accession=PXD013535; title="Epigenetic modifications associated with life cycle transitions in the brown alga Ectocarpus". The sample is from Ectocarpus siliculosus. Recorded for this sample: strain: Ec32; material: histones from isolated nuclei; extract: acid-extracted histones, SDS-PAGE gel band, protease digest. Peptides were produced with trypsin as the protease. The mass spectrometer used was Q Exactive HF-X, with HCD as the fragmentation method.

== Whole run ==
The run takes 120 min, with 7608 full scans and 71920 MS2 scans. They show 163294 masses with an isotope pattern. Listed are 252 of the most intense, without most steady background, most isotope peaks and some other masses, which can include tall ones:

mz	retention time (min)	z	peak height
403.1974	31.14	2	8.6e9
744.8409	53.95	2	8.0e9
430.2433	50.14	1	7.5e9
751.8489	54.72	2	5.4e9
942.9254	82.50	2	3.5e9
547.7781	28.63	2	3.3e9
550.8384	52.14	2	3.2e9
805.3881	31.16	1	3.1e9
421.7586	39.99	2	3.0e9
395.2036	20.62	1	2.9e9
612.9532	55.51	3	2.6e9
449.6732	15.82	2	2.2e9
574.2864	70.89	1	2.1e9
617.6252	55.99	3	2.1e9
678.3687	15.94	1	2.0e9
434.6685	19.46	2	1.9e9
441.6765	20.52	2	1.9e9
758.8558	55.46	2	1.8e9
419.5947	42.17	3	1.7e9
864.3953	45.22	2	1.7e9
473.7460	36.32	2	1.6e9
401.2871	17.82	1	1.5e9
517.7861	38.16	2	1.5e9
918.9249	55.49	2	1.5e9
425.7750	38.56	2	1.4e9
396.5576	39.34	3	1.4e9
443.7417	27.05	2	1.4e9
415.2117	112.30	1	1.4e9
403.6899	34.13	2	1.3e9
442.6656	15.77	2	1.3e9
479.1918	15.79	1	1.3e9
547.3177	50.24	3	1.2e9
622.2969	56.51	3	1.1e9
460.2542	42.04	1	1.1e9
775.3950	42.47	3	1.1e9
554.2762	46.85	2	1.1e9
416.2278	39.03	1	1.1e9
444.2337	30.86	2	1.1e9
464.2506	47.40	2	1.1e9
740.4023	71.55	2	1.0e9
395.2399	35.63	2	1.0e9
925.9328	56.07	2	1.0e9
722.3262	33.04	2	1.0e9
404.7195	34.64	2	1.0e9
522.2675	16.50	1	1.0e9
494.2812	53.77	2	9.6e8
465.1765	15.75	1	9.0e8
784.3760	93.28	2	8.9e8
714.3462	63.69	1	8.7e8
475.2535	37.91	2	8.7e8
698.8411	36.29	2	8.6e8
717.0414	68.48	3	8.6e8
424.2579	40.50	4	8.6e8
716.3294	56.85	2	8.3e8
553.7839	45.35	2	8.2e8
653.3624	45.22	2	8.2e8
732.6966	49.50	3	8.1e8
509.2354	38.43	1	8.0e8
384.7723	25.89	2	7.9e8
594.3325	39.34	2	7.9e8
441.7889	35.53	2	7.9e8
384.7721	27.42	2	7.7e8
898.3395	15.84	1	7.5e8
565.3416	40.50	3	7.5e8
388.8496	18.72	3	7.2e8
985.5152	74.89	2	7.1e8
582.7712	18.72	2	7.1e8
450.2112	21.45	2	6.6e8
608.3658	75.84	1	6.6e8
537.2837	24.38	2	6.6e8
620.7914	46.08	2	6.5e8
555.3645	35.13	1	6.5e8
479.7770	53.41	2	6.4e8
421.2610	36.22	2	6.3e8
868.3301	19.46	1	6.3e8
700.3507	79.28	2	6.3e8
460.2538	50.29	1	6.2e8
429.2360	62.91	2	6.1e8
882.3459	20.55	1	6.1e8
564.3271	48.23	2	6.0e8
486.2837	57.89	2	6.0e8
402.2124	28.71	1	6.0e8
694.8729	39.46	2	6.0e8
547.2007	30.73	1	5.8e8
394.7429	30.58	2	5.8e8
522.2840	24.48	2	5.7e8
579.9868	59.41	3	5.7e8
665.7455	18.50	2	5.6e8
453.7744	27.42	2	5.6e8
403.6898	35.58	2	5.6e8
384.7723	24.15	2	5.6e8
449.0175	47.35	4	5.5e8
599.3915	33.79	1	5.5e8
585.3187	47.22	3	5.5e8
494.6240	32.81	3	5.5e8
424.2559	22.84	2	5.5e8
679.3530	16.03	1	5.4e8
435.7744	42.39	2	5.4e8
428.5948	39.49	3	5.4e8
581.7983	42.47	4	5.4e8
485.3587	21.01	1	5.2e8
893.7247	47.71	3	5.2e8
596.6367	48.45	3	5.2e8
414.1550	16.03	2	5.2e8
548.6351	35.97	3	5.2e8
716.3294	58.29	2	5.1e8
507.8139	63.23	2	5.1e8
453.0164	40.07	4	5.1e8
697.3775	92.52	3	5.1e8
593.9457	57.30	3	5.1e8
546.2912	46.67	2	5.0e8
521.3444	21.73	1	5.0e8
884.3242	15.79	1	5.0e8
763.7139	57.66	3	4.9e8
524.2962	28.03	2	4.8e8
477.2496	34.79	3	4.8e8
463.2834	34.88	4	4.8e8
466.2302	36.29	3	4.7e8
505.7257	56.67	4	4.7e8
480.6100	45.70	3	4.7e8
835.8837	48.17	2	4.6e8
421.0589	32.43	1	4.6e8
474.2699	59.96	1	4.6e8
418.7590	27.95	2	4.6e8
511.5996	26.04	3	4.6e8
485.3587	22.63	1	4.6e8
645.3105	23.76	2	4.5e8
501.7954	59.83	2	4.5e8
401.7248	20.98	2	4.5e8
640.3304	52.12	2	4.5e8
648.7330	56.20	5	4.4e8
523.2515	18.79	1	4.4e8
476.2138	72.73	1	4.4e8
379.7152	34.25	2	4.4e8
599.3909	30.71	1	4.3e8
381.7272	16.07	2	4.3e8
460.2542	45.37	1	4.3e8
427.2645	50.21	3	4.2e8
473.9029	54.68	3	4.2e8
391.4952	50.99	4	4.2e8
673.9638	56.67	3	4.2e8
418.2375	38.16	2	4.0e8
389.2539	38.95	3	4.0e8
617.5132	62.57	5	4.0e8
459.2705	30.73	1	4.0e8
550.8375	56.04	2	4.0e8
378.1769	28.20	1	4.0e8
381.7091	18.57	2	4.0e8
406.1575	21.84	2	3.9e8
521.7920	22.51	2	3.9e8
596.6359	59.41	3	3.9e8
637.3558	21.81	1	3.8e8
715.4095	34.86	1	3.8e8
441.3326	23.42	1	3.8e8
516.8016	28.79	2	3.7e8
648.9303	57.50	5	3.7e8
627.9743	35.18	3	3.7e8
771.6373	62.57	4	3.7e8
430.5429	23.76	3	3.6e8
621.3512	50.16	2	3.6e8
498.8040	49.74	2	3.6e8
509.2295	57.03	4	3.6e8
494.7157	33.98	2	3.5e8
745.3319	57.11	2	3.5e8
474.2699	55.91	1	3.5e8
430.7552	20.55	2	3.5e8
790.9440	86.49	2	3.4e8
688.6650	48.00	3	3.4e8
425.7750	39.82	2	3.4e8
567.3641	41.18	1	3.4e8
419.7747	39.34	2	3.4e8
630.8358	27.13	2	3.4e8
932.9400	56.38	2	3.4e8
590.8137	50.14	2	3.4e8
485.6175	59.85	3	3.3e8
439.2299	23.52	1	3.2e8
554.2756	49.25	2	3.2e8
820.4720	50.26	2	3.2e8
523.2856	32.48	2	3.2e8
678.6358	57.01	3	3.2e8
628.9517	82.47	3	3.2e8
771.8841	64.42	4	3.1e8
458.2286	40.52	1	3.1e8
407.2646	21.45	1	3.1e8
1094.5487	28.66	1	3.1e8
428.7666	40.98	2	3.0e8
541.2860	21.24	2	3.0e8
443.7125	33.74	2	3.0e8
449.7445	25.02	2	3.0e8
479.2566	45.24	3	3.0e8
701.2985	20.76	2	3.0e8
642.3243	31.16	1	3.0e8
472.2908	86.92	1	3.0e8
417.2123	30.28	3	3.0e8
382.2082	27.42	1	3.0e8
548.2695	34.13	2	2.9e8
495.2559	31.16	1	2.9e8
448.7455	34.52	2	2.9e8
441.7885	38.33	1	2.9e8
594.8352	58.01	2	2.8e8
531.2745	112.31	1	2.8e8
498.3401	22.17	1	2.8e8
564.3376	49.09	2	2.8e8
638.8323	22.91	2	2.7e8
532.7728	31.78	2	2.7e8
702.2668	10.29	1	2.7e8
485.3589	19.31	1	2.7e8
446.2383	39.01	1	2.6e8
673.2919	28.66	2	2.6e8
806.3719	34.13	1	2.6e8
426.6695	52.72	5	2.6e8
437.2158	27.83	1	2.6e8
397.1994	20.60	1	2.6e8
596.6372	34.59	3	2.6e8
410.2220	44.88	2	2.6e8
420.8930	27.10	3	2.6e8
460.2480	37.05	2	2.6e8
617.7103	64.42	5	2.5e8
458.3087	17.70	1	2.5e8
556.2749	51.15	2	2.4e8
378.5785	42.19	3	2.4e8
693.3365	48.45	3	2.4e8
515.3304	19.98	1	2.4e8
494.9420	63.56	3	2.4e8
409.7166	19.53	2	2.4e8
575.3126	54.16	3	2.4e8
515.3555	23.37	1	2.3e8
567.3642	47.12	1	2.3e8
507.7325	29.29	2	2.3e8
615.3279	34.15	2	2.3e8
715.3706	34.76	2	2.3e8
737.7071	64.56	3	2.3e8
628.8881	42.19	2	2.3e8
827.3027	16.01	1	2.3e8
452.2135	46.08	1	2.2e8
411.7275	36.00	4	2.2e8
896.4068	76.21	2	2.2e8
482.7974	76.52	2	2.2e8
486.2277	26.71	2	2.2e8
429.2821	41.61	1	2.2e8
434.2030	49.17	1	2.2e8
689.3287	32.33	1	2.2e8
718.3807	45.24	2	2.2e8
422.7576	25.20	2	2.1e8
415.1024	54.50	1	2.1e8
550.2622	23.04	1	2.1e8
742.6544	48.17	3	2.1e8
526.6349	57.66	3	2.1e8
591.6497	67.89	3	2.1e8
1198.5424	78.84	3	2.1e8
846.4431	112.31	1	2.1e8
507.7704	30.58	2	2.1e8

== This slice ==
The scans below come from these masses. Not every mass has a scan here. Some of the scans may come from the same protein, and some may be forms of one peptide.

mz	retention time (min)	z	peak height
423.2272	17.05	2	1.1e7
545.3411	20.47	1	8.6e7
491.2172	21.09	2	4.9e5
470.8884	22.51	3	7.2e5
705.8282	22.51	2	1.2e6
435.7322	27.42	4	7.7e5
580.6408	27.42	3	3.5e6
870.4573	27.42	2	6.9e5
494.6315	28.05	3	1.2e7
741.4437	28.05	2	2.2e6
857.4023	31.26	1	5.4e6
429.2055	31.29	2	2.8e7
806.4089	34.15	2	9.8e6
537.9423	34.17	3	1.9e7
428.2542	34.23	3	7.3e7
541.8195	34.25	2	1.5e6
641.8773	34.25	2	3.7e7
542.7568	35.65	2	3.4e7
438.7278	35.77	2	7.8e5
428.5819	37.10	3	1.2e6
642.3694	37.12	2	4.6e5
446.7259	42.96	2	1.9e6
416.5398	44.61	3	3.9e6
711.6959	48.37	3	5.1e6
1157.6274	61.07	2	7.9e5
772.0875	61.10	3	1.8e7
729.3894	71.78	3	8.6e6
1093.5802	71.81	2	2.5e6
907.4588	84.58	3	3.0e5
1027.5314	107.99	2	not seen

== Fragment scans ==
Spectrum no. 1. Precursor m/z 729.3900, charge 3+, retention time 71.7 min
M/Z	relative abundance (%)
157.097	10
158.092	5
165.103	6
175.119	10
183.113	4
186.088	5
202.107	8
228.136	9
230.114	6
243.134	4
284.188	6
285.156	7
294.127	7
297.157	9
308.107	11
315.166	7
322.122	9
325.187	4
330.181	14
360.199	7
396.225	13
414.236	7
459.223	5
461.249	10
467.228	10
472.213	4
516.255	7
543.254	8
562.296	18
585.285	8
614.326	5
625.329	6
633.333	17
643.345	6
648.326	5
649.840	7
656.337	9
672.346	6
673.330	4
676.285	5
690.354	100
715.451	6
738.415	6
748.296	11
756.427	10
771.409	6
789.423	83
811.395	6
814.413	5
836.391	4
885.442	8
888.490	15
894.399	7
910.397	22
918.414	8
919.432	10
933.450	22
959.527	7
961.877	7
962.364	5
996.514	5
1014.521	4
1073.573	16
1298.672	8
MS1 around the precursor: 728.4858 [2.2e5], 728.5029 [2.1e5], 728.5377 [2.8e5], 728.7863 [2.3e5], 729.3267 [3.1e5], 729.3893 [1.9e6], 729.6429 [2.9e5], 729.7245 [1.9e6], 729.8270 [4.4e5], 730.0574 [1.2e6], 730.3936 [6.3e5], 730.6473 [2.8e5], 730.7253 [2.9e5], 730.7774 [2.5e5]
Explained peaks:
y1: 175.119
y3: 360.199
y4: 461.249
y5: 562.296
y6: 633.333
y7: 690.354
y8: 789.423
y9: 888.490
y10: 959.527
y11: 1073.573
b2: 157.097
b3: 228.136
b4: 315.166
b5: 414.236
b7: 643.345
b8: 756.427
b11: 1014.521
b14: 1298.672
y1-NH3: 158.092
y7-H2O: 672.346
y7-NH3: 673.330
y8-H2O: 771.409
b4-H2O: 297.157
b5-H2O: 396.225
b7-H2O: 625.329
b8-H2O: 738.415
b11-H2O: 996.514
internal NA: 186.088
internal TQ: 230.114
internal IGN: 285.156
Assignment: GVASVTQIGNSVNAVVGATTANR (confidence 99%)

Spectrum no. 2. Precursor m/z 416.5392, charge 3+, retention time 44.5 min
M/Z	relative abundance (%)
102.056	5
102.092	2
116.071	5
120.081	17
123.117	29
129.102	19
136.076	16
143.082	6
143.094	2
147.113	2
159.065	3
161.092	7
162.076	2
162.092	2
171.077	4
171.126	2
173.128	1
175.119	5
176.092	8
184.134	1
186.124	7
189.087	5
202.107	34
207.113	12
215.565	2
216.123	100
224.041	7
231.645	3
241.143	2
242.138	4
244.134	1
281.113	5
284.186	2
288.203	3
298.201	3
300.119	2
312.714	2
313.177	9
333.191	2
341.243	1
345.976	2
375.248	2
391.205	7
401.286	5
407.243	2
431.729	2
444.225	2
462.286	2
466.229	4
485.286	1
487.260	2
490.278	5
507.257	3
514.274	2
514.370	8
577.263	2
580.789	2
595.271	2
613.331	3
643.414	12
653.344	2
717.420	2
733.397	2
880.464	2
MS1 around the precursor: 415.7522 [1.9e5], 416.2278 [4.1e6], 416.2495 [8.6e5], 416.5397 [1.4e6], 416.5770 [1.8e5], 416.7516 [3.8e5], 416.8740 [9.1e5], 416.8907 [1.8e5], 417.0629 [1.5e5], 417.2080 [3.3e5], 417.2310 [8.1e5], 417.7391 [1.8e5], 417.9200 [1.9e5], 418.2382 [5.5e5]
Explained peaks:
y2: 281.113
y4: 466.229
y5: 595.271
y8^2: 507.257
y9^2: 580.789
b3: 391.205
b4: 490.278
b5: 653.344
y5-H2O: 577.263
a2: 207.113
Imm-E: 102.056
Imm-F: 120.081
Imm-Y: 136.076
Assignment: SFRVYEGKFD (confidence 99%)

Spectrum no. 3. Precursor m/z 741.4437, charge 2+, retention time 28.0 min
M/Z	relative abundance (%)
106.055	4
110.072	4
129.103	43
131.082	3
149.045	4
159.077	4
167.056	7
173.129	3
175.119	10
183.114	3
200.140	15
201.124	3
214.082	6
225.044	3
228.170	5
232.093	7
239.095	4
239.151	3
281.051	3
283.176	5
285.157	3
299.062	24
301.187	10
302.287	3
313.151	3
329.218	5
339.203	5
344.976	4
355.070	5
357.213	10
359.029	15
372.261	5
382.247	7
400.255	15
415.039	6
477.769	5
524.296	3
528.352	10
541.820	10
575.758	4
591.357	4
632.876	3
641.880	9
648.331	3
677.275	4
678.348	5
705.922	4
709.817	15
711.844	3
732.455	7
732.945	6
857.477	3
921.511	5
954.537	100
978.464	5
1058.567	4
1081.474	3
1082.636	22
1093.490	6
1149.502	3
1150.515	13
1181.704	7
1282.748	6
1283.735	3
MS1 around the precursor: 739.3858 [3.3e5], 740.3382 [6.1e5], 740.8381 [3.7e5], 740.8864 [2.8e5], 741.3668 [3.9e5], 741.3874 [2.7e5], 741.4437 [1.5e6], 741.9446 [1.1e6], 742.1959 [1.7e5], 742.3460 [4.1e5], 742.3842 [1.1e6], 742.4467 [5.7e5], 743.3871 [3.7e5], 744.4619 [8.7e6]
Explained peaks:
y1: 175.119
y7: 857.477
y8: 954.537
y8^2: 477.769
y9: 1082.636
y9^2: 541.820
y10: 1181.704
y10^2: 591.357
y11: 1282.748
y11^2: 641.880
y12^2: 705.922
b2: 200.140
b3: 301.187
b4: 400.255
b5: 528.352
y11-H2O^2: 632.876
b2-NH3: 183.114
b3-H2O: 283.176
b4-H2O: 382.247
a4: 372.261
internal TV-CO: 173.129
internal TV: 201.124
internal VK: 228.170
internal KTV: 329.218
internal PQL: 339.203
Assignment: AKTVKPQLQEIAR (confidence 99%)

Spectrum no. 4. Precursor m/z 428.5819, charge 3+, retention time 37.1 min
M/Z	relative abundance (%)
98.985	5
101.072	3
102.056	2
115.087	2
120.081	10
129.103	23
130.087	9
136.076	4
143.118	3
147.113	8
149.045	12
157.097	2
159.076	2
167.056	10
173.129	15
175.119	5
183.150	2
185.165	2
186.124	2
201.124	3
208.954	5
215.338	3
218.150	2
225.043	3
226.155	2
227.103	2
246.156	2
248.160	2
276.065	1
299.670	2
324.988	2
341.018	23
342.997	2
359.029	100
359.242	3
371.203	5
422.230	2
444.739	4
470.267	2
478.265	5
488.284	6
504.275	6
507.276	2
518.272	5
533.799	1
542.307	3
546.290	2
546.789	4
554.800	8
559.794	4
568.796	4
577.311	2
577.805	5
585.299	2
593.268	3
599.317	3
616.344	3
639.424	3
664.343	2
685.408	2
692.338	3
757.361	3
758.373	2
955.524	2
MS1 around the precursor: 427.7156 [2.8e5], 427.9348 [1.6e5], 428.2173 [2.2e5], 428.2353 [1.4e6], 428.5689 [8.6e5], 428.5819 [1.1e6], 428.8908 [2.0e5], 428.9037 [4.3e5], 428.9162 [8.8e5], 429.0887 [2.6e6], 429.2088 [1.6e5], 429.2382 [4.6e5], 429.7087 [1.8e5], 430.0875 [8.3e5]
Explained peaks:
y1: 175.119
y2: 246.156
y3: 359.242
y4: 488.284
y5: 616.344
y8: 955.524
y8^2: 478.265
y9^2: 542.307
b2: 201.124
y5-NH3: 599.317
y5-H2O^2: 299.670
y9-NH3^2: 533.799
a2: 173.129
Imm-Q: 101.072
Imm-E: 102.056
Assignment: TVKPQ[+0.9840]LQEIAR (confidence 85%)

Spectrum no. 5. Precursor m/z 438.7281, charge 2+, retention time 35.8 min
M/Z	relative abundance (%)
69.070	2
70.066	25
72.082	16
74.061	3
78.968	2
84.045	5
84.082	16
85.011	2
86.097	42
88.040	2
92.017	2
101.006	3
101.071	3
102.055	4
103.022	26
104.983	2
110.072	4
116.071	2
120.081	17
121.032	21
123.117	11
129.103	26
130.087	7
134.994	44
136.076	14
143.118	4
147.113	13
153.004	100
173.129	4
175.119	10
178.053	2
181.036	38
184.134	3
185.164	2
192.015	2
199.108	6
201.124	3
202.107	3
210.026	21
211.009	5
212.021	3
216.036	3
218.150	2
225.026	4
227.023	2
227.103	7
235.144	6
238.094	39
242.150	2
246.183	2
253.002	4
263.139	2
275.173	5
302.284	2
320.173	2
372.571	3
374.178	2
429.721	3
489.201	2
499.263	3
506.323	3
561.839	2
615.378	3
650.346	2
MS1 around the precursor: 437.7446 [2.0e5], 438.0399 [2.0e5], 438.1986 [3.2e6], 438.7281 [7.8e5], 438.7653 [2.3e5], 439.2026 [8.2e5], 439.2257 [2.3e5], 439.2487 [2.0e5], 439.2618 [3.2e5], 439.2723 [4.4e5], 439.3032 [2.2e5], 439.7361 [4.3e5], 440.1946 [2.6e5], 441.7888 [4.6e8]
Explained peaks:
y1: 147.113
y2: 246.183
y6: 650.346
b2: 227.103
b4: 489.201
y1-H2O: 129.103
y1-NH3: 130.087
a2: 199.108
parent-H2O^2: 429.721
Imm-P: 70.066
Imm-V: 72.082
Imm-E-H2O: 84.045
Imm-K-NH3: 84.082
Imm-D: 88.040
Imm-E: 102.055
Imm-F: 120.081
Assignment: PEFDAAVK (confidence 65%)

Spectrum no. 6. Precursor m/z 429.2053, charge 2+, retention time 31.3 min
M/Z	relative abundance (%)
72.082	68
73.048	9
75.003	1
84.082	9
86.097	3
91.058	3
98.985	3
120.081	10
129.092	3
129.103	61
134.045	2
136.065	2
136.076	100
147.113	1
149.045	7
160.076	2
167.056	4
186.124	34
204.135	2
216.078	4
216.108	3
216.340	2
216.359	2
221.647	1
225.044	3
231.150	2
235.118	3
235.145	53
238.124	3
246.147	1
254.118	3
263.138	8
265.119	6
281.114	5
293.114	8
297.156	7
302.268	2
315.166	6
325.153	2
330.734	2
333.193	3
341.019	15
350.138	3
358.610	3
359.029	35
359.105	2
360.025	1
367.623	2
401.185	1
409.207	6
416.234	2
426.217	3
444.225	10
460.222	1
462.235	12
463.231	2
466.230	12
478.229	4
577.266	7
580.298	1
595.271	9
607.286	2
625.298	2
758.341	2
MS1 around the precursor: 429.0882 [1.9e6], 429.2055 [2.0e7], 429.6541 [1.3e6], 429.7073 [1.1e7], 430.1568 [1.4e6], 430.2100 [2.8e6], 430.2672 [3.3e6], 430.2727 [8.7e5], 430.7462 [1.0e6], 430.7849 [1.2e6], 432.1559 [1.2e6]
Compared with scan 2, the neutral mass is about 390.20 Da lighter. Shared peaks include that scan's y2, y4 and y5. Moved by the same mass: that scan's b5 to 263.138 (b2 here).
Explained peaks:
y1: 134.045
y2: 281.114
y3: 409.207
y4: 466.230
y5: 595.271
y6: 758.341
b2: 263.138
y5-H2O: 577.266
a2: 235.145
internal GK: 186.124
internal YE-CO: 265.119
internal YE: 293.114
internal EGK-H2O: 297.156
internal EGK: 315.166
internal GKF: 333.193
internal EGKF: 462.235
internal YEGK: 478.229
Imm-V: 72.082
Imm-K-NH3: 84.082
Imm-F: 120.081
Imm-Y: 136.076
Assignment: VYEGKFD (confidence 99%)

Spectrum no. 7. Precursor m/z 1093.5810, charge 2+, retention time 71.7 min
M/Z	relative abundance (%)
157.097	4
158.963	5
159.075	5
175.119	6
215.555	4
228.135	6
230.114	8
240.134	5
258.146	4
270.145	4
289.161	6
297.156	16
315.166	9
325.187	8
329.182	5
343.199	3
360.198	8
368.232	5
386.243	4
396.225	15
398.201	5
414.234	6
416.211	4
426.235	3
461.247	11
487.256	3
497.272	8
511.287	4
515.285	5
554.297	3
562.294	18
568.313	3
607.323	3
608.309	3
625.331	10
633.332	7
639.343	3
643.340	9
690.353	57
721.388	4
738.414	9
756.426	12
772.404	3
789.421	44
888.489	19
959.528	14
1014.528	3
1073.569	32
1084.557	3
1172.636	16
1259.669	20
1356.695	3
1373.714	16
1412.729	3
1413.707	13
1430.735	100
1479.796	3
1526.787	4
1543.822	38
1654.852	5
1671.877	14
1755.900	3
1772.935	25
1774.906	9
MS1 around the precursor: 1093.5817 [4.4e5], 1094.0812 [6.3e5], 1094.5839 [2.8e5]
Same neutral mass as scan 1, in a different charge state and at about the same time. The peaks in common include scan 1's y4, y5, y6, y7, y8, y9, y10 and y11.
Explained peaks:
y1: 175.119
y2: 289.161
y3: 360.198
y4: 461.247
y5: 562.294
y6: 633.332
y7: 690.353
y8: 789.421
y9: 888.489
y10: 959.528
y11: 1073.569
y12: 1172.636
y13: 1259.669
y14: 1373.714
y15: 1430.735
y16: 1543.822
y17: 1671.877
y18: 1772.935
b2: 157.097
b3: 228.135
b4: 315.166
b5: 414.234
b6: 515.285
b7: 643.340
b8: 756.426
b11: 1014.528
y14-NH3: 1356.695
y15-H2O: 1412.729
y15-NH3: 1413.707
y16-NH3: 1526.787
y17-NH3: 1654.852
y18-NH3: 1755.900
b4-H2O: 297.156
b5-H2O: 396.225
b6-H2O: 497.272
b7-H2O: 625.331
b8-H2O: 738.414
a5: 386.243
internal AS: 159.075
internal TQ: 230.114
internal VAS-H2O: 240.134
internal VAS: 258.146
internal TQI-H2O: 325.187
internal VTQ: 329.182
internal TQI: 343.199
internal SVTQ: 416.211
Assignment: GVASVTQIGNSVNAVVGATTANR (confidence 99%)

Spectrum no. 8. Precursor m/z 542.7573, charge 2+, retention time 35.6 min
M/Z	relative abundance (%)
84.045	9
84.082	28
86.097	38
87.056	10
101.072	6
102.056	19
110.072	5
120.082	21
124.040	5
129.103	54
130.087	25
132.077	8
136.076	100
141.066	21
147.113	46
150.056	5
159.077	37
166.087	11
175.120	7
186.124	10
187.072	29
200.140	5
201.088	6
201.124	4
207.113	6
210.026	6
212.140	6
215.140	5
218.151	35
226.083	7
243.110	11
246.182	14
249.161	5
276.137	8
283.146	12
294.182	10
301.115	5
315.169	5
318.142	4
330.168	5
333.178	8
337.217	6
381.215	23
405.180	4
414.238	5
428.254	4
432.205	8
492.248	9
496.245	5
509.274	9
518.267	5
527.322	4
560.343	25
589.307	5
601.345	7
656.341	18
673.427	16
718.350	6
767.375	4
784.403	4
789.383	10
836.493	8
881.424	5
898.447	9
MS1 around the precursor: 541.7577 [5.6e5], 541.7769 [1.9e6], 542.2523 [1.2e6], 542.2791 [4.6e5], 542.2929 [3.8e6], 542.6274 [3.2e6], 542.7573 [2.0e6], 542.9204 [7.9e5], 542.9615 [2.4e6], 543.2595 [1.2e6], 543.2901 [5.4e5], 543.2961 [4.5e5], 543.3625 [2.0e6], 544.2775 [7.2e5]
Explained peaks:
y1: 147.113
y2: 294.182
y3: 381.215
y4: 509.274
y5: 656.341
y6: 784.403
y7: 898.447
b2: 187.072
b3: 301.115
y1-H2O: 129.103
y1-NH3: 130.087
y4-NH3: 492.248
y6-NH3: 767.375
y7-NH3: 881.424
a2: 159.077
Imm-E-H2O: 84.045
Imm-K-NH3: 84.082
Imm-N: 87.056
Imm-Q: 101.072
Imm-E: 102.056
Imm-F: 120.082
Assignment: GENQFQSFK (confidence 99%)
Probably mixed in: M[+15.9949]KEIAEAYLGKEVK [z=3] - y2 246.182, b2 276.137, b3 405.180, b4 518.267, y5 560.343, b5 589.307, y6 673.427, b6 718.350, b7 789.383, y7 836.493

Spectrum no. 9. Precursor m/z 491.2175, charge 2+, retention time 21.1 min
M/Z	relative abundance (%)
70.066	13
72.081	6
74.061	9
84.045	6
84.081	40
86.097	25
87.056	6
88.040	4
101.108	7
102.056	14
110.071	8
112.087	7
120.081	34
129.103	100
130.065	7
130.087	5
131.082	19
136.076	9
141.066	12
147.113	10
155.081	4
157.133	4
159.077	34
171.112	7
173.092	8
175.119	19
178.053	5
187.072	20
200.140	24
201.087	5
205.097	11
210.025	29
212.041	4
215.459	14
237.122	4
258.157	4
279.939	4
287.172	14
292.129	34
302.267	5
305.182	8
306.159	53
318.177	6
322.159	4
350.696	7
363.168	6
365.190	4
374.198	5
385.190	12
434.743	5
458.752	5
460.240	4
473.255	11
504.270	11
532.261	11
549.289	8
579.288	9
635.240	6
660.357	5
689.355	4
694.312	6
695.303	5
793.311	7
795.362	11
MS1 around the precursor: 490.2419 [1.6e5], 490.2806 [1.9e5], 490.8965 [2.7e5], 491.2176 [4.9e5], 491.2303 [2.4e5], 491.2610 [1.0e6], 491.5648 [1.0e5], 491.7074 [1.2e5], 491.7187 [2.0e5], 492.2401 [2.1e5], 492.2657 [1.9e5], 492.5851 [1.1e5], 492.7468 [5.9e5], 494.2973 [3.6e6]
Explained peaks:
y1: 147.113
y3: 318.177
y5: 579.288
y6: 694.312
y7: 795.362
b2: 187.072
y1-H2O: 129.103
y1-NH3: 130.087
a2: 159.077
Imm-T: 74.061
Imm-E-H2O: 84.045
Imm-K-NH3: 84.081
Imm-N: 87.056
Imm-D: 88.040
Imm-K: 101.108
Imm-E: 102.056
Imm-F: 120.081
Assignment: GETDFNGNK (confidence 85%)

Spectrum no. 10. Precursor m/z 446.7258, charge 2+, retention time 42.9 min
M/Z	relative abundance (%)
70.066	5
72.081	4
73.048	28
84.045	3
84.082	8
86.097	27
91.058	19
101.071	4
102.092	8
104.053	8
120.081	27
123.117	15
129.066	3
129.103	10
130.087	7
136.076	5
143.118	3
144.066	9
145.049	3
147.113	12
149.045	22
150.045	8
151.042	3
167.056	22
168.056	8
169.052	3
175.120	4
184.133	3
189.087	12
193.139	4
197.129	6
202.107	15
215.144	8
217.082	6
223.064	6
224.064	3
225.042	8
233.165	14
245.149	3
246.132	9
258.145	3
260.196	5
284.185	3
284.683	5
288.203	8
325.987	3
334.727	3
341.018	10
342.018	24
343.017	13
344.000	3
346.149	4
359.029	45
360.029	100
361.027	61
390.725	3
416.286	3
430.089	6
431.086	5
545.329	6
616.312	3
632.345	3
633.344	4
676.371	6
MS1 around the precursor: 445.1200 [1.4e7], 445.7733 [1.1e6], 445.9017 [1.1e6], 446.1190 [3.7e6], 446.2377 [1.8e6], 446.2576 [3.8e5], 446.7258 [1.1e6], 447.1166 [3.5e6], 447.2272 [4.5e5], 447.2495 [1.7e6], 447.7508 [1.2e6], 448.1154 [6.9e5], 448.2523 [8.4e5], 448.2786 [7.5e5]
Explained peaks:
y1: 147.113
y2: 260.196
y4: 416.286
y5: 545.329
y6: 676.371
b2: 217.082
y1-H2O: 129.103
y1-NH3: 130.087
a2: 189.087
Imm-V: 72.081
Imm-E-H2O: 84.045
Imm-K-NH3: 84.082
Imm-L/I: 86.097
Imm-M: 104.053
Assignment: DTMEGVLK (confidence 90%)

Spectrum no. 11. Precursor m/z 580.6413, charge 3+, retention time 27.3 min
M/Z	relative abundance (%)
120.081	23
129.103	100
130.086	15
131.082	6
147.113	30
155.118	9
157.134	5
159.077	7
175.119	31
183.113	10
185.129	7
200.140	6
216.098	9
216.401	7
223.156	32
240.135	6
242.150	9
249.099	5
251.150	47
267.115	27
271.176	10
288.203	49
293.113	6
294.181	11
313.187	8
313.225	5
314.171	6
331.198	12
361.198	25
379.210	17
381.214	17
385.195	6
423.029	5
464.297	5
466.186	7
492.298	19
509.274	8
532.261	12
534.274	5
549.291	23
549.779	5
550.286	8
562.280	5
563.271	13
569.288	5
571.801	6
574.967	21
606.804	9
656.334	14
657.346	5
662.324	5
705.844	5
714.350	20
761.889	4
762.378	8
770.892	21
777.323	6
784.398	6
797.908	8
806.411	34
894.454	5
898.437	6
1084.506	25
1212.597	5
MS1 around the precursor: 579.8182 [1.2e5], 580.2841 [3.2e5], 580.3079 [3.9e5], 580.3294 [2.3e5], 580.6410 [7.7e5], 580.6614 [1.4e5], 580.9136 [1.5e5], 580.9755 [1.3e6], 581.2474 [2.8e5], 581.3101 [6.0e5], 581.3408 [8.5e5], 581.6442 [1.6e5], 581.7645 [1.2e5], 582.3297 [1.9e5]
Against scan 8, the neutral mass is about 655.40 Da heavier. The peaks in common include that scan's y1, y2, y3, y4, y6 and y7.
Explained peaks:
y1: 147.113
y2: 294.181
y3: 381.214
y4: 509.274
y6: 784.398
y7: 898.437
y9: 1084.506
y10: 1212.597
y10^2: 606.804
y12^2: 714.350
y13^2: 770.892
y14^2: 806.411
b2: 200.140
b3: 313.225
y1-H2O: 129.103
y1-NH3: 130.086
y11-NH3^2: 662.324
y13-H2O^2: 761.889
y13-NH3^2: 762.378
b2-NH3: 183.113
b10-NH3^2: 534.274
parent-NH3^3: 574.967
Imm-F: 120.081
Assignment: KALSQKGENQFQSFK (confidence 99%)

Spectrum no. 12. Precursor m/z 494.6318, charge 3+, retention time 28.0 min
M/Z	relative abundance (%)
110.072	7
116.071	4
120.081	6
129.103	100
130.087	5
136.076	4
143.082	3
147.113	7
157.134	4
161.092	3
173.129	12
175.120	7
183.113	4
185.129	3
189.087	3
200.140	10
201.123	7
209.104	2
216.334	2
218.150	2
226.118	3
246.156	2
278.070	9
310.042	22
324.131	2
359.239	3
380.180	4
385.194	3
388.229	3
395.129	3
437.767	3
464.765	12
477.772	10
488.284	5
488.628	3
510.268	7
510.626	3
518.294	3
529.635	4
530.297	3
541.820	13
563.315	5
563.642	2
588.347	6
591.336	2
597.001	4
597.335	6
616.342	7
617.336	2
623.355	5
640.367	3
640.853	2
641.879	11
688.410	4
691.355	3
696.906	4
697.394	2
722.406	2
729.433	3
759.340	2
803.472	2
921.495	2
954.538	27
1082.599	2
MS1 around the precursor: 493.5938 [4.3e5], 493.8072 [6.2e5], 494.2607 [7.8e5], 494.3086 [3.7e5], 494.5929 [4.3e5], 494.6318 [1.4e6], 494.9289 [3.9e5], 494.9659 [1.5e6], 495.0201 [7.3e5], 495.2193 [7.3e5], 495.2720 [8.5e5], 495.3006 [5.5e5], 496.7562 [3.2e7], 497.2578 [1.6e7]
Same neutral mass as scan 3, at another charge and at about the same time. The peaks in common include scan 3's b2, y1, y8, y8^2, y9^2 and y11^2.
Explained peaks:
y1: 175.120
y2: 246.156
y3: 359.239
y4: 488.284
y5: 616.342
y6: 729.433
y8: 954.538
y8^2: 477.772
y9^2: 541.820
y11^2: 641.879
b2: 200.140
b2-NH3: 183.113
parent-H2O^3: 488.628
Assignment: AKTVKPQLQEIAR (confidence 99%)

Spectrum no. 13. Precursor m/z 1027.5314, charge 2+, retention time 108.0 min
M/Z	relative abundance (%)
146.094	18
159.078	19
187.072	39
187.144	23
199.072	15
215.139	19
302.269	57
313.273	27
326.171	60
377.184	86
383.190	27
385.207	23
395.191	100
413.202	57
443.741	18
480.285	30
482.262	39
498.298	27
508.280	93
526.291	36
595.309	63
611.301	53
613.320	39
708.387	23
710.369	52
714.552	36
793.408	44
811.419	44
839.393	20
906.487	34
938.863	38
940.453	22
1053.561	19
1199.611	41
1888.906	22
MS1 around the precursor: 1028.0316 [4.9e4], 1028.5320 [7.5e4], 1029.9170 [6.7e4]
Explained peaks: none made
Assignment: no reliable match

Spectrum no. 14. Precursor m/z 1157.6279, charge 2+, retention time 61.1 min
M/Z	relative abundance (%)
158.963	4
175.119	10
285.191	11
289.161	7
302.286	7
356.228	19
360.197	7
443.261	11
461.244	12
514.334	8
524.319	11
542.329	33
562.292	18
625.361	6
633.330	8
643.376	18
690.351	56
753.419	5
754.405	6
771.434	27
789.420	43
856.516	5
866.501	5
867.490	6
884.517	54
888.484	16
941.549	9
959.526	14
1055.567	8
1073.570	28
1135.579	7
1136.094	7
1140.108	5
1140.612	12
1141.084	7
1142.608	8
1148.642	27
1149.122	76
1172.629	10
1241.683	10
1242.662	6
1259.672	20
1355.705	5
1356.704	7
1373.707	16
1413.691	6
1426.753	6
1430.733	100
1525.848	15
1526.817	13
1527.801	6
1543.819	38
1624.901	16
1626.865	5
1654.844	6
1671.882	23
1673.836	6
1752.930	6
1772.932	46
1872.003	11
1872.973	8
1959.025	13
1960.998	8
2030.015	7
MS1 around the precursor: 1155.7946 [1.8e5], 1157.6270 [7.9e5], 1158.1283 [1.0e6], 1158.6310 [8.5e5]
Compared with scan 1, this peptide measures about 128.09 Da heavier. Shared peaks include that scan's y4, y5, y6, y7, y8, y9, y10 and y11. Shifted by that mass: that scan's b2 to 285.191 (b3 here), b3 to 356.228 (b4 here), b4 to 443.261 (b5 here), b5 to 542.329 (b6 here), b7 to 771.434 (b8 here).
Explained peaks:
y1: 175.119
y2: 289.161
y3: 360.197
y4: 461.244
y5: 562.292
y6: 633.330
y7: 690.351
y8: 789.420
y9: 888.484
y10: 959.526
y11: 1073.570
y12: 1172.629
y13: 1259.672
y14: 1373.707
y15: 1430.733
y16: 1543.819
y17: 1671.882
y18: 1772.932
y19: 1872.003
y20: 1959.025
b3: 285.191
b4: 356.228
b5: 443.261
b6: 542.329
b7: 643.376
b8: 771.434
b9: 884.517
b10: 941.549
b11: 1055.567
b12: 1142.608
b13: 1241.683
b14: 1355.705
b15: 1426.753
b16: 1525.848
b17: 1624.901
y14-NH3: 1356.704
y15-NH3: 1413.691
y17-NH3: 1654.844
b6-H2O: 524.319
b7-H2O: 625.361
b8-H2O: 753.419
b8-NH3: 754.405
b9-H2O: 866.501
b9-NH3: 867.490
a6: 514.334
parent-NH3^2: 1149.122
Assignment: KGVASVTQIGNSVNAVVGATTANR (confidence 99%)

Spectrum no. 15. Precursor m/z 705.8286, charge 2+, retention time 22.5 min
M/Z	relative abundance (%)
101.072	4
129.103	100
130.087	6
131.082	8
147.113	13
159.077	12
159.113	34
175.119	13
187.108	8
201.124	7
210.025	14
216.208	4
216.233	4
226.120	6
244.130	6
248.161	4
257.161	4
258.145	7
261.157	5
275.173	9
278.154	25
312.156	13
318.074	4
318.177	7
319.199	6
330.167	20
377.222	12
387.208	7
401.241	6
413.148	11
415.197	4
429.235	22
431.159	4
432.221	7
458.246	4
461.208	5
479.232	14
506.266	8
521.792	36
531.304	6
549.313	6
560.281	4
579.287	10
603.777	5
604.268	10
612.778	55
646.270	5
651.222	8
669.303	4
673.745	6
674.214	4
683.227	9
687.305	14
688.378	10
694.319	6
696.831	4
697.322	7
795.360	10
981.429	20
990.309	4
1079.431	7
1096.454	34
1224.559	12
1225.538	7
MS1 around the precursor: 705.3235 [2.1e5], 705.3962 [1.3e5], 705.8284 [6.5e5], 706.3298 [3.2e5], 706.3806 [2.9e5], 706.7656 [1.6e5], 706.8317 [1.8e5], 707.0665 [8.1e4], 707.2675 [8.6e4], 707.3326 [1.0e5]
Compared with scan 9, the neutral mass is about 429.22 Da heavier. Shared peaks include scan 9's y1, y3, y5, y6 and y7.
Explained peaks:
y1: 147.113
y2: 261.157
y3: 318.177
y4: 432.221
y5: 579.287
y6: 694.319
y7: 795.360
y9: 981.429
y10: 1096.454
y11: 1224.559
y11^2: 612.778
b2: 187.108
y1-H2O: 129.103
y1-NH3: 130.087
y2-NH3: 244.130
y4-NH3: 415.197
y10-NH3: 1079.431
y11-H2O^2: 603.777
y11-NH3^2: 604.268
a2: 159.113
parent-H2O^2: 696.831
parent-NH3^2: 697.322
Assignment: SVKDGETDFNGNK (confidence 99%)

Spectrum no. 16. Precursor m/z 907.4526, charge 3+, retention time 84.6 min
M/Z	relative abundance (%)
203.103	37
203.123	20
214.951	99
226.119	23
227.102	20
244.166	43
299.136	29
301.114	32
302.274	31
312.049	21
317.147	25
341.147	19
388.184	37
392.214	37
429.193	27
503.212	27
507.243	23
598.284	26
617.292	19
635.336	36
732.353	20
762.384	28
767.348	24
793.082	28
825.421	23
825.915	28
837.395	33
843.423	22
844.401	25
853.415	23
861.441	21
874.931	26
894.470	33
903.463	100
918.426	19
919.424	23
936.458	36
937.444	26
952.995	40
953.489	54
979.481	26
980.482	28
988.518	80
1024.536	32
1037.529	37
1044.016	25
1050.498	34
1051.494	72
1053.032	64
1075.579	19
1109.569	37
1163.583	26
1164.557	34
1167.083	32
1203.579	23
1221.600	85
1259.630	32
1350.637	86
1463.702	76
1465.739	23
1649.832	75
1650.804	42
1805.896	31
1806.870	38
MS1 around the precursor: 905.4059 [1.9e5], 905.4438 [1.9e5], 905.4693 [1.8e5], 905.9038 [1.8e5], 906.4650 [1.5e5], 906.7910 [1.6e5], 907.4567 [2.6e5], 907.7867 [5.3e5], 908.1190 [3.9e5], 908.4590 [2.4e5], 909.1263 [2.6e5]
Explained peaks:
y4: 392.214
y5: 507.243
y6: 635.336
y8: 837.395
y9: 936.458
y10: 1051.494
y11: 1164.557
y12: 1221.600
y13: 1350.637
y14: 1463.702
y14^2: 732.353
y16: 1649.832
y16^2: 825.421
y18: 1805.896
y18^2: 903.463
y19^2: 952.995
y20^2: 988.518
y21^2: 1053.032
y22^2: 1109.569
y23^2: 1167.083
y25^2: 1259.630
b2: 203.103
b3: 317.147
b4: 388.184
b5: 503.212
y9-NH3: 919.424
y12-H2O: 1203.579
y18-H2O^2: 894.470
y21-H2O^2: 1044.016
b3-H2O: 299.136
b6-H2O: 598.284
internal NAD: 301.114
y19^2 iso1: 953.489
Assignment: TTNADLEAVGVSVLEGIDVSDKDSGTK (confidence 99%)

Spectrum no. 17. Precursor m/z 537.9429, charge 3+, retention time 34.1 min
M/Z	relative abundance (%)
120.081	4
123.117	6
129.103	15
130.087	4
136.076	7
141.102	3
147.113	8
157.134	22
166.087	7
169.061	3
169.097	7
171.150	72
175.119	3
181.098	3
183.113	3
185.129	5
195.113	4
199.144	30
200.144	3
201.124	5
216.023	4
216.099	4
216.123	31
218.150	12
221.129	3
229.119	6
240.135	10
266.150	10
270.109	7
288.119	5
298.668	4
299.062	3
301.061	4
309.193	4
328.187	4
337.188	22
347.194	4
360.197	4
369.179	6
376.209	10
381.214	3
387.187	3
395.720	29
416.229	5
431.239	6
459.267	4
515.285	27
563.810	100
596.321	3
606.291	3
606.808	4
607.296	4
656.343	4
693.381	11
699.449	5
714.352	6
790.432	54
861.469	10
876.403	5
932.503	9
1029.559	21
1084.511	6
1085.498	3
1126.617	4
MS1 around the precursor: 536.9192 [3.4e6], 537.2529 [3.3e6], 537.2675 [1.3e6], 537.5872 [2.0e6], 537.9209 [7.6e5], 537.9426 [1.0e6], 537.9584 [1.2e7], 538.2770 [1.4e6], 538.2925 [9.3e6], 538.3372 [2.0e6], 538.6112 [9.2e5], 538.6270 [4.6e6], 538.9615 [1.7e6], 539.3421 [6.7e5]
Compared with scan 11, the neutral mass is about 128.10 Da lighter. The peaks in common include scan 11's y1, y3, y9, y10^2 and y12^2. Moved by the same mass: scan 11's b3 to 185.129 (b2 here).
Explained peaks:
y1: 147.113
y3: 381.214
y5: 656.343
y9: 1084.511
y10^2: 606.808
y12^2: 714.352
b2: 185.129
y1-H2O: 129.103
y1-NH3: 130.087
a2: 157.134
Imm-F: 120.081
Assignment: ALSQKGENQFQSFK (confidence 90%)

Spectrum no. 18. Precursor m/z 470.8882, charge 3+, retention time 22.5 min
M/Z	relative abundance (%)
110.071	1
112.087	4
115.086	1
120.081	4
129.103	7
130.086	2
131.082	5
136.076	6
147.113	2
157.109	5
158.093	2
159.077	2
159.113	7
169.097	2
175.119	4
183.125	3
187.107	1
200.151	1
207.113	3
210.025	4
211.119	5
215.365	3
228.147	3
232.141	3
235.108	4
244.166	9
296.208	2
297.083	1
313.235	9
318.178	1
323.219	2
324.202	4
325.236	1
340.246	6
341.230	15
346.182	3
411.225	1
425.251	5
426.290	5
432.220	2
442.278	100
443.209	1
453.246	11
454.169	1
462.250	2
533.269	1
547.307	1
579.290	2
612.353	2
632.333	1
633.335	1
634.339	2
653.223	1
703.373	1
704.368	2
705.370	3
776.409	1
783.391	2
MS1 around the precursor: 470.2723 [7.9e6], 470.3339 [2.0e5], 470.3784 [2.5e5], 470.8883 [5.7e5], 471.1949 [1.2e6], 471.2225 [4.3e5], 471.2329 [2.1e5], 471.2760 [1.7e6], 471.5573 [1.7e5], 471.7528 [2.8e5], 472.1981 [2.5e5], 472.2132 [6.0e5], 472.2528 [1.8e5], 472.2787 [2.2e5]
Same neutral mass as scan 15, in a different charge state and at about the same time. The peaks in common include that scan's b2, y1, y3, y4 and y5.
Explained peaks:
y1: 147.113
y2^2: 131.082
y3: 318.178
y4: 432.220
y5: 579.290
b2: 187.107
y1-H2O: 129.103
y1-NH3: 130.086
b2-H2O: 169.097
a2: 159.113
Imm-F: 120.081
Assignment: SVKDGETDFNGNK (confidence 90%)

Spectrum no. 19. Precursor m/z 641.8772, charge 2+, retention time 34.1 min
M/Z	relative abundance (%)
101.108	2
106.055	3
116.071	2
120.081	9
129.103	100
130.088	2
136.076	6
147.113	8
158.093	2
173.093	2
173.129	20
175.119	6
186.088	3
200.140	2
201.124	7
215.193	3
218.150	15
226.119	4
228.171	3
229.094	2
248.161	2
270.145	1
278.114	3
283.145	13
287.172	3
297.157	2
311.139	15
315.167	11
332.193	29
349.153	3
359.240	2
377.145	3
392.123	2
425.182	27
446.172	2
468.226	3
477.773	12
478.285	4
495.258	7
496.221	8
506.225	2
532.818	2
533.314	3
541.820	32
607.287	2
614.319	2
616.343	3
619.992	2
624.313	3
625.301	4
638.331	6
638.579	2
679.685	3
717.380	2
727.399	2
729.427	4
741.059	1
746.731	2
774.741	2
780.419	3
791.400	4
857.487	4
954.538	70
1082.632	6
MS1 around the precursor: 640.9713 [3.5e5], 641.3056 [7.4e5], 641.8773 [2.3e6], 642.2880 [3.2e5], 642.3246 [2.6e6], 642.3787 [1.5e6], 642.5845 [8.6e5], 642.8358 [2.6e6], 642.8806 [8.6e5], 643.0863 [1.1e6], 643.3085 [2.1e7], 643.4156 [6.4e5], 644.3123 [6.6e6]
Relative to scan 4, this peptide measures about 0.98 Da lighter. Shared peaks include scan 4's b2, y1, y3 and y5. Shifted by that mass, divided by the ion's charge: that scan's y8 to 954.538, y8^2 to 477.773, y9^2 to 541.820.
Explained peaks:
y1: 175.119
y3: 359.240
y5: 616.343
y6: 729.427
y7: 857.487
y8: 954.538
y8^2: 477.773
y9: 1082.632
y9^2: 541.820
b2: 201.124
y1-NH3: 158.093
y9-H2O^2: 532.818
a2: 173.129
Imm-K: 101.108
Assignment: TVKPQLQEIAR (confidence 99%)

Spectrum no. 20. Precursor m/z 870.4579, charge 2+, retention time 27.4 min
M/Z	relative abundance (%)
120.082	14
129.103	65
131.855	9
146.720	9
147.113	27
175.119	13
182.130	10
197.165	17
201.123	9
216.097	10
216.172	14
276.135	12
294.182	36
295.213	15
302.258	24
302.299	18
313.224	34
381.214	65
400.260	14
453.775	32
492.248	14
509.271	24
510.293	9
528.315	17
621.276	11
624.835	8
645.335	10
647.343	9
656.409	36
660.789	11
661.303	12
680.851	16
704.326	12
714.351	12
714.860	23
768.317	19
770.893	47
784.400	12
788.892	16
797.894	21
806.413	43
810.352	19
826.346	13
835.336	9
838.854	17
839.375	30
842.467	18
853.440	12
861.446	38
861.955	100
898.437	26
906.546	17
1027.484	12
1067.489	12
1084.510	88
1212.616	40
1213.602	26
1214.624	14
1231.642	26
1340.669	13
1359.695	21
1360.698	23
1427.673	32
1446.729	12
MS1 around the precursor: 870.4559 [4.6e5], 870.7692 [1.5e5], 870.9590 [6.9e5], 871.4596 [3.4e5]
Same neutral mass as scan 11, at another charge and at about the same time. The peaks in common include scan 11's y4, y6, y7, y9, y10, y12^2, y13^2 and y14^2.
Explained peaks:
y1: 147.113
y2: 294.182
y3: 381.214
y4: 509.271
y6: 784.400
y7: 898.437
y8: 1027.484
y9: 1084.510
y10: 1212.616
y11: 1340.669
y12^2: 714.351
y13^2: 770.893
y14^2: 806.413
b3: 313.224
b4: 400.260
b5: 528.315
b6: 656.409
b8: 842.467
b11: 1231.642
b12: 1359.695
b13: 1446.729
y1-H2O: 129.103
y4-NH3: 492.248
y9-NH3: 1067.489
y14-NH3^2: 797.894
b2-H2O: 182.130
b3-H2O: 295.213
b11-NH3: 1214.624
b13-H2O^2: 714.860
b14-NH3^2: 788.892
parent-H2O^2: 861.446
parent-NH3^2: 861.955
internal LS: 201.123
internal SQ: 216.097
internal QF: 276.135
Imm-F: 120.082
b12 iso1: 1360.698
Assignment: KALSQKGENQFQSFK (confidence 99%)

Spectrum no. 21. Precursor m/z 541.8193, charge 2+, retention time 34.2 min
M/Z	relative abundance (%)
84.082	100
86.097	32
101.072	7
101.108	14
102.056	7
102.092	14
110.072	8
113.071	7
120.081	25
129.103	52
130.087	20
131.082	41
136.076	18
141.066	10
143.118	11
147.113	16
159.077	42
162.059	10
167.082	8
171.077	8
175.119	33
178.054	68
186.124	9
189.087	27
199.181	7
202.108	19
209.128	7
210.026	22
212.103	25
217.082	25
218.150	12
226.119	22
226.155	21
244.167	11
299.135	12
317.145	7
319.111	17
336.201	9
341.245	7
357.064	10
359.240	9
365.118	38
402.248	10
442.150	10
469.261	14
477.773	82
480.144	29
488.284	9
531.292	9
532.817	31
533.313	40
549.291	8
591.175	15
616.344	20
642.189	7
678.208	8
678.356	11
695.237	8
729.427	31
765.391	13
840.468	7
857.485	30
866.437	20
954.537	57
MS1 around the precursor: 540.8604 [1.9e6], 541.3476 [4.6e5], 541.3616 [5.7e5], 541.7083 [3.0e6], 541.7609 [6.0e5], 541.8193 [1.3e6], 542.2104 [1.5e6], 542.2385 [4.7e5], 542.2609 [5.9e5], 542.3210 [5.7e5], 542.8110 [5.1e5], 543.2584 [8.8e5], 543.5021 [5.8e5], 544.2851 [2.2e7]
Compared with scan 19, this peptide measures about 200.12 Da lighter. The two peak together, so the shorter may have broken off the longer in the ion source. The peaks in common include that scan's y1, y3, y5, y6, y7, y8 and y8^2.
Explained peaks:
y1: 175.119
y3: 359.240
y4: 488.284
y5: 616.344
y6: 729.427
y7: 857.485
y8: 954.537
y8^2: 477.773
b2: 226.155
y8-NH3^2: 469.261
b2-NH3: 209.128
b3-H2O: 336.201
a1: 101.108
parent-H2O^2: 532.817
Imm-K-NH3: 84.082
Imm-L/I: 86.097
Imm-Q: 101.072
Imm-E: 102.056
Assignment: KPQLQEIAR (confidence 99%)

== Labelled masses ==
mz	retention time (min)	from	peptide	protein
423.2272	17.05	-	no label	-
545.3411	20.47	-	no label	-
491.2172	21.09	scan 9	GETDFNGNK	PsbP C-terminal domain-containing protein (D8LLI1)
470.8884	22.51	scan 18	SVKDGETDFNGNK	PsbP C-terminal domain-containing protein (D8LLI1)
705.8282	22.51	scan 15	SVKDGETDFNGNK	PsbP C-terminal domain-containing protein (D8LLI1)
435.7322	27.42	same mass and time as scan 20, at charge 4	KALSQKGENQFQSFK	PsbP C-terminal domain-containing protein (D8LLI1)
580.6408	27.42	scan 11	KALSQKGENQFQSFK	PsbP C-terminal domain-containing protein (D8LLI1)
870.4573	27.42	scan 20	KALSQKGENQFQSFK	PsbP C-terminal domain-containing protein (D8LLI1)
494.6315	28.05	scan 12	AKTVKPQLQEIAR	PsbP C-terminal domain-containing protein (D8LLI1)
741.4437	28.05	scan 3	AKTVKPQLQEIAR	PsbP C-terminal domain-containing protein (D8LLI1)
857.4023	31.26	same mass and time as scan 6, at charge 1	VYEGKFD	PsbP C-terminal domain-containing protein (D8LLI1)
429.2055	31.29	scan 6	VYEGKFD	PsbP C-terminal domain-containing protein (D8LLI1)
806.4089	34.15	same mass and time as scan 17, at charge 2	ALSQKGENQFQSFK	PsbP C-terminal domain-containing protein (D8LLI1)
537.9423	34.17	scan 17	ALSQKGENQFQSFK	PsbP C-terminal domain-containing protein (D8LLI1)
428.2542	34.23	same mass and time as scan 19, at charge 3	TVKPQLQEIAR	PsbP C-terminal domain-containing protein (D8LLI1)
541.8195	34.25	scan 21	KPQLQEIAR	PsbP C-terminal domain-containing protein (D8LLI1)
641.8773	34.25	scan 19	TVKPQLQEIAR	PsbP C-terminal domain-containing protein (D8LLI1)
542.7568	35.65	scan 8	GENQFQSFK	PsbP C-terminal domain-containing protein (D8LLI1)
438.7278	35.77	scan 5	PEFDAAVK (uncertain)	Oxidoreductase, short chain dehydrogenase (D8LLN6), if the peptide is right
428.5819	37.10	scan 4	TVKPQ[+0.9840]LQEIAR	PsbP C-terminal domain-containing protein (D8LLI1)
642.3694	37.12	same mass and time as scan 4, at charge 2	TVKPQ[+0.9840]LQEIAR	PsbP C-terminal domain-containing protein (D8LLI1)
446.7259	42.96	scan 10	DTMEGVLK	PsbP C-terminal domain-containing protein (D8LLI1)
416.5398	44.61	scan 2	SFRVYEGKFD	PsbP C-terminal domain-containing protein (D8LLI1)
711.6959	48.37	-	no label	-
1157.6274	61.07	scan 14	KGVASVTQIGNSVNAVVGATTANR	PsbP C-terminal domain-containing protein (D8LLI1)
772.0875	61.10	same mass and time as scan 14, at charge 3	KGVASVTQIGNSVNAVVGATTANR	PsbP C-terminal domain-containing protein (D8LLI1)
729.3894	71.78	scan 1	GVASVTQIGNSVNAVVGATTANR	PsbP C-terminal domain-containing protein (D8LLI1)
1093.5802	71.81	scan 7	GVASVTQIGNSVNAVVGATTANR	PsbP C-terminal domain-containing protein (D8LLI1)
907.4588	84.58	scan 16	TTNADLEAVGVSVLEGIDVSDKDSGTK	Oxidoreductase, short chain dehydrogenase (D8LLN6)
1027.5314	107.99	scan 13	no label	-

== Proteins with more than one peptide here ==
- Scans 1, 2, 3, 4, 6, 7, 8, 9, 10, 11, 12, 14, 15, 17, 18, 19, 20 and 21: 13 peptides of PsbP C-terminal domain-containing protein (Esi_0368_0002, D8LLI1). These scans cover residues 194-216, 219-231 and 252-298 of its 298 residues.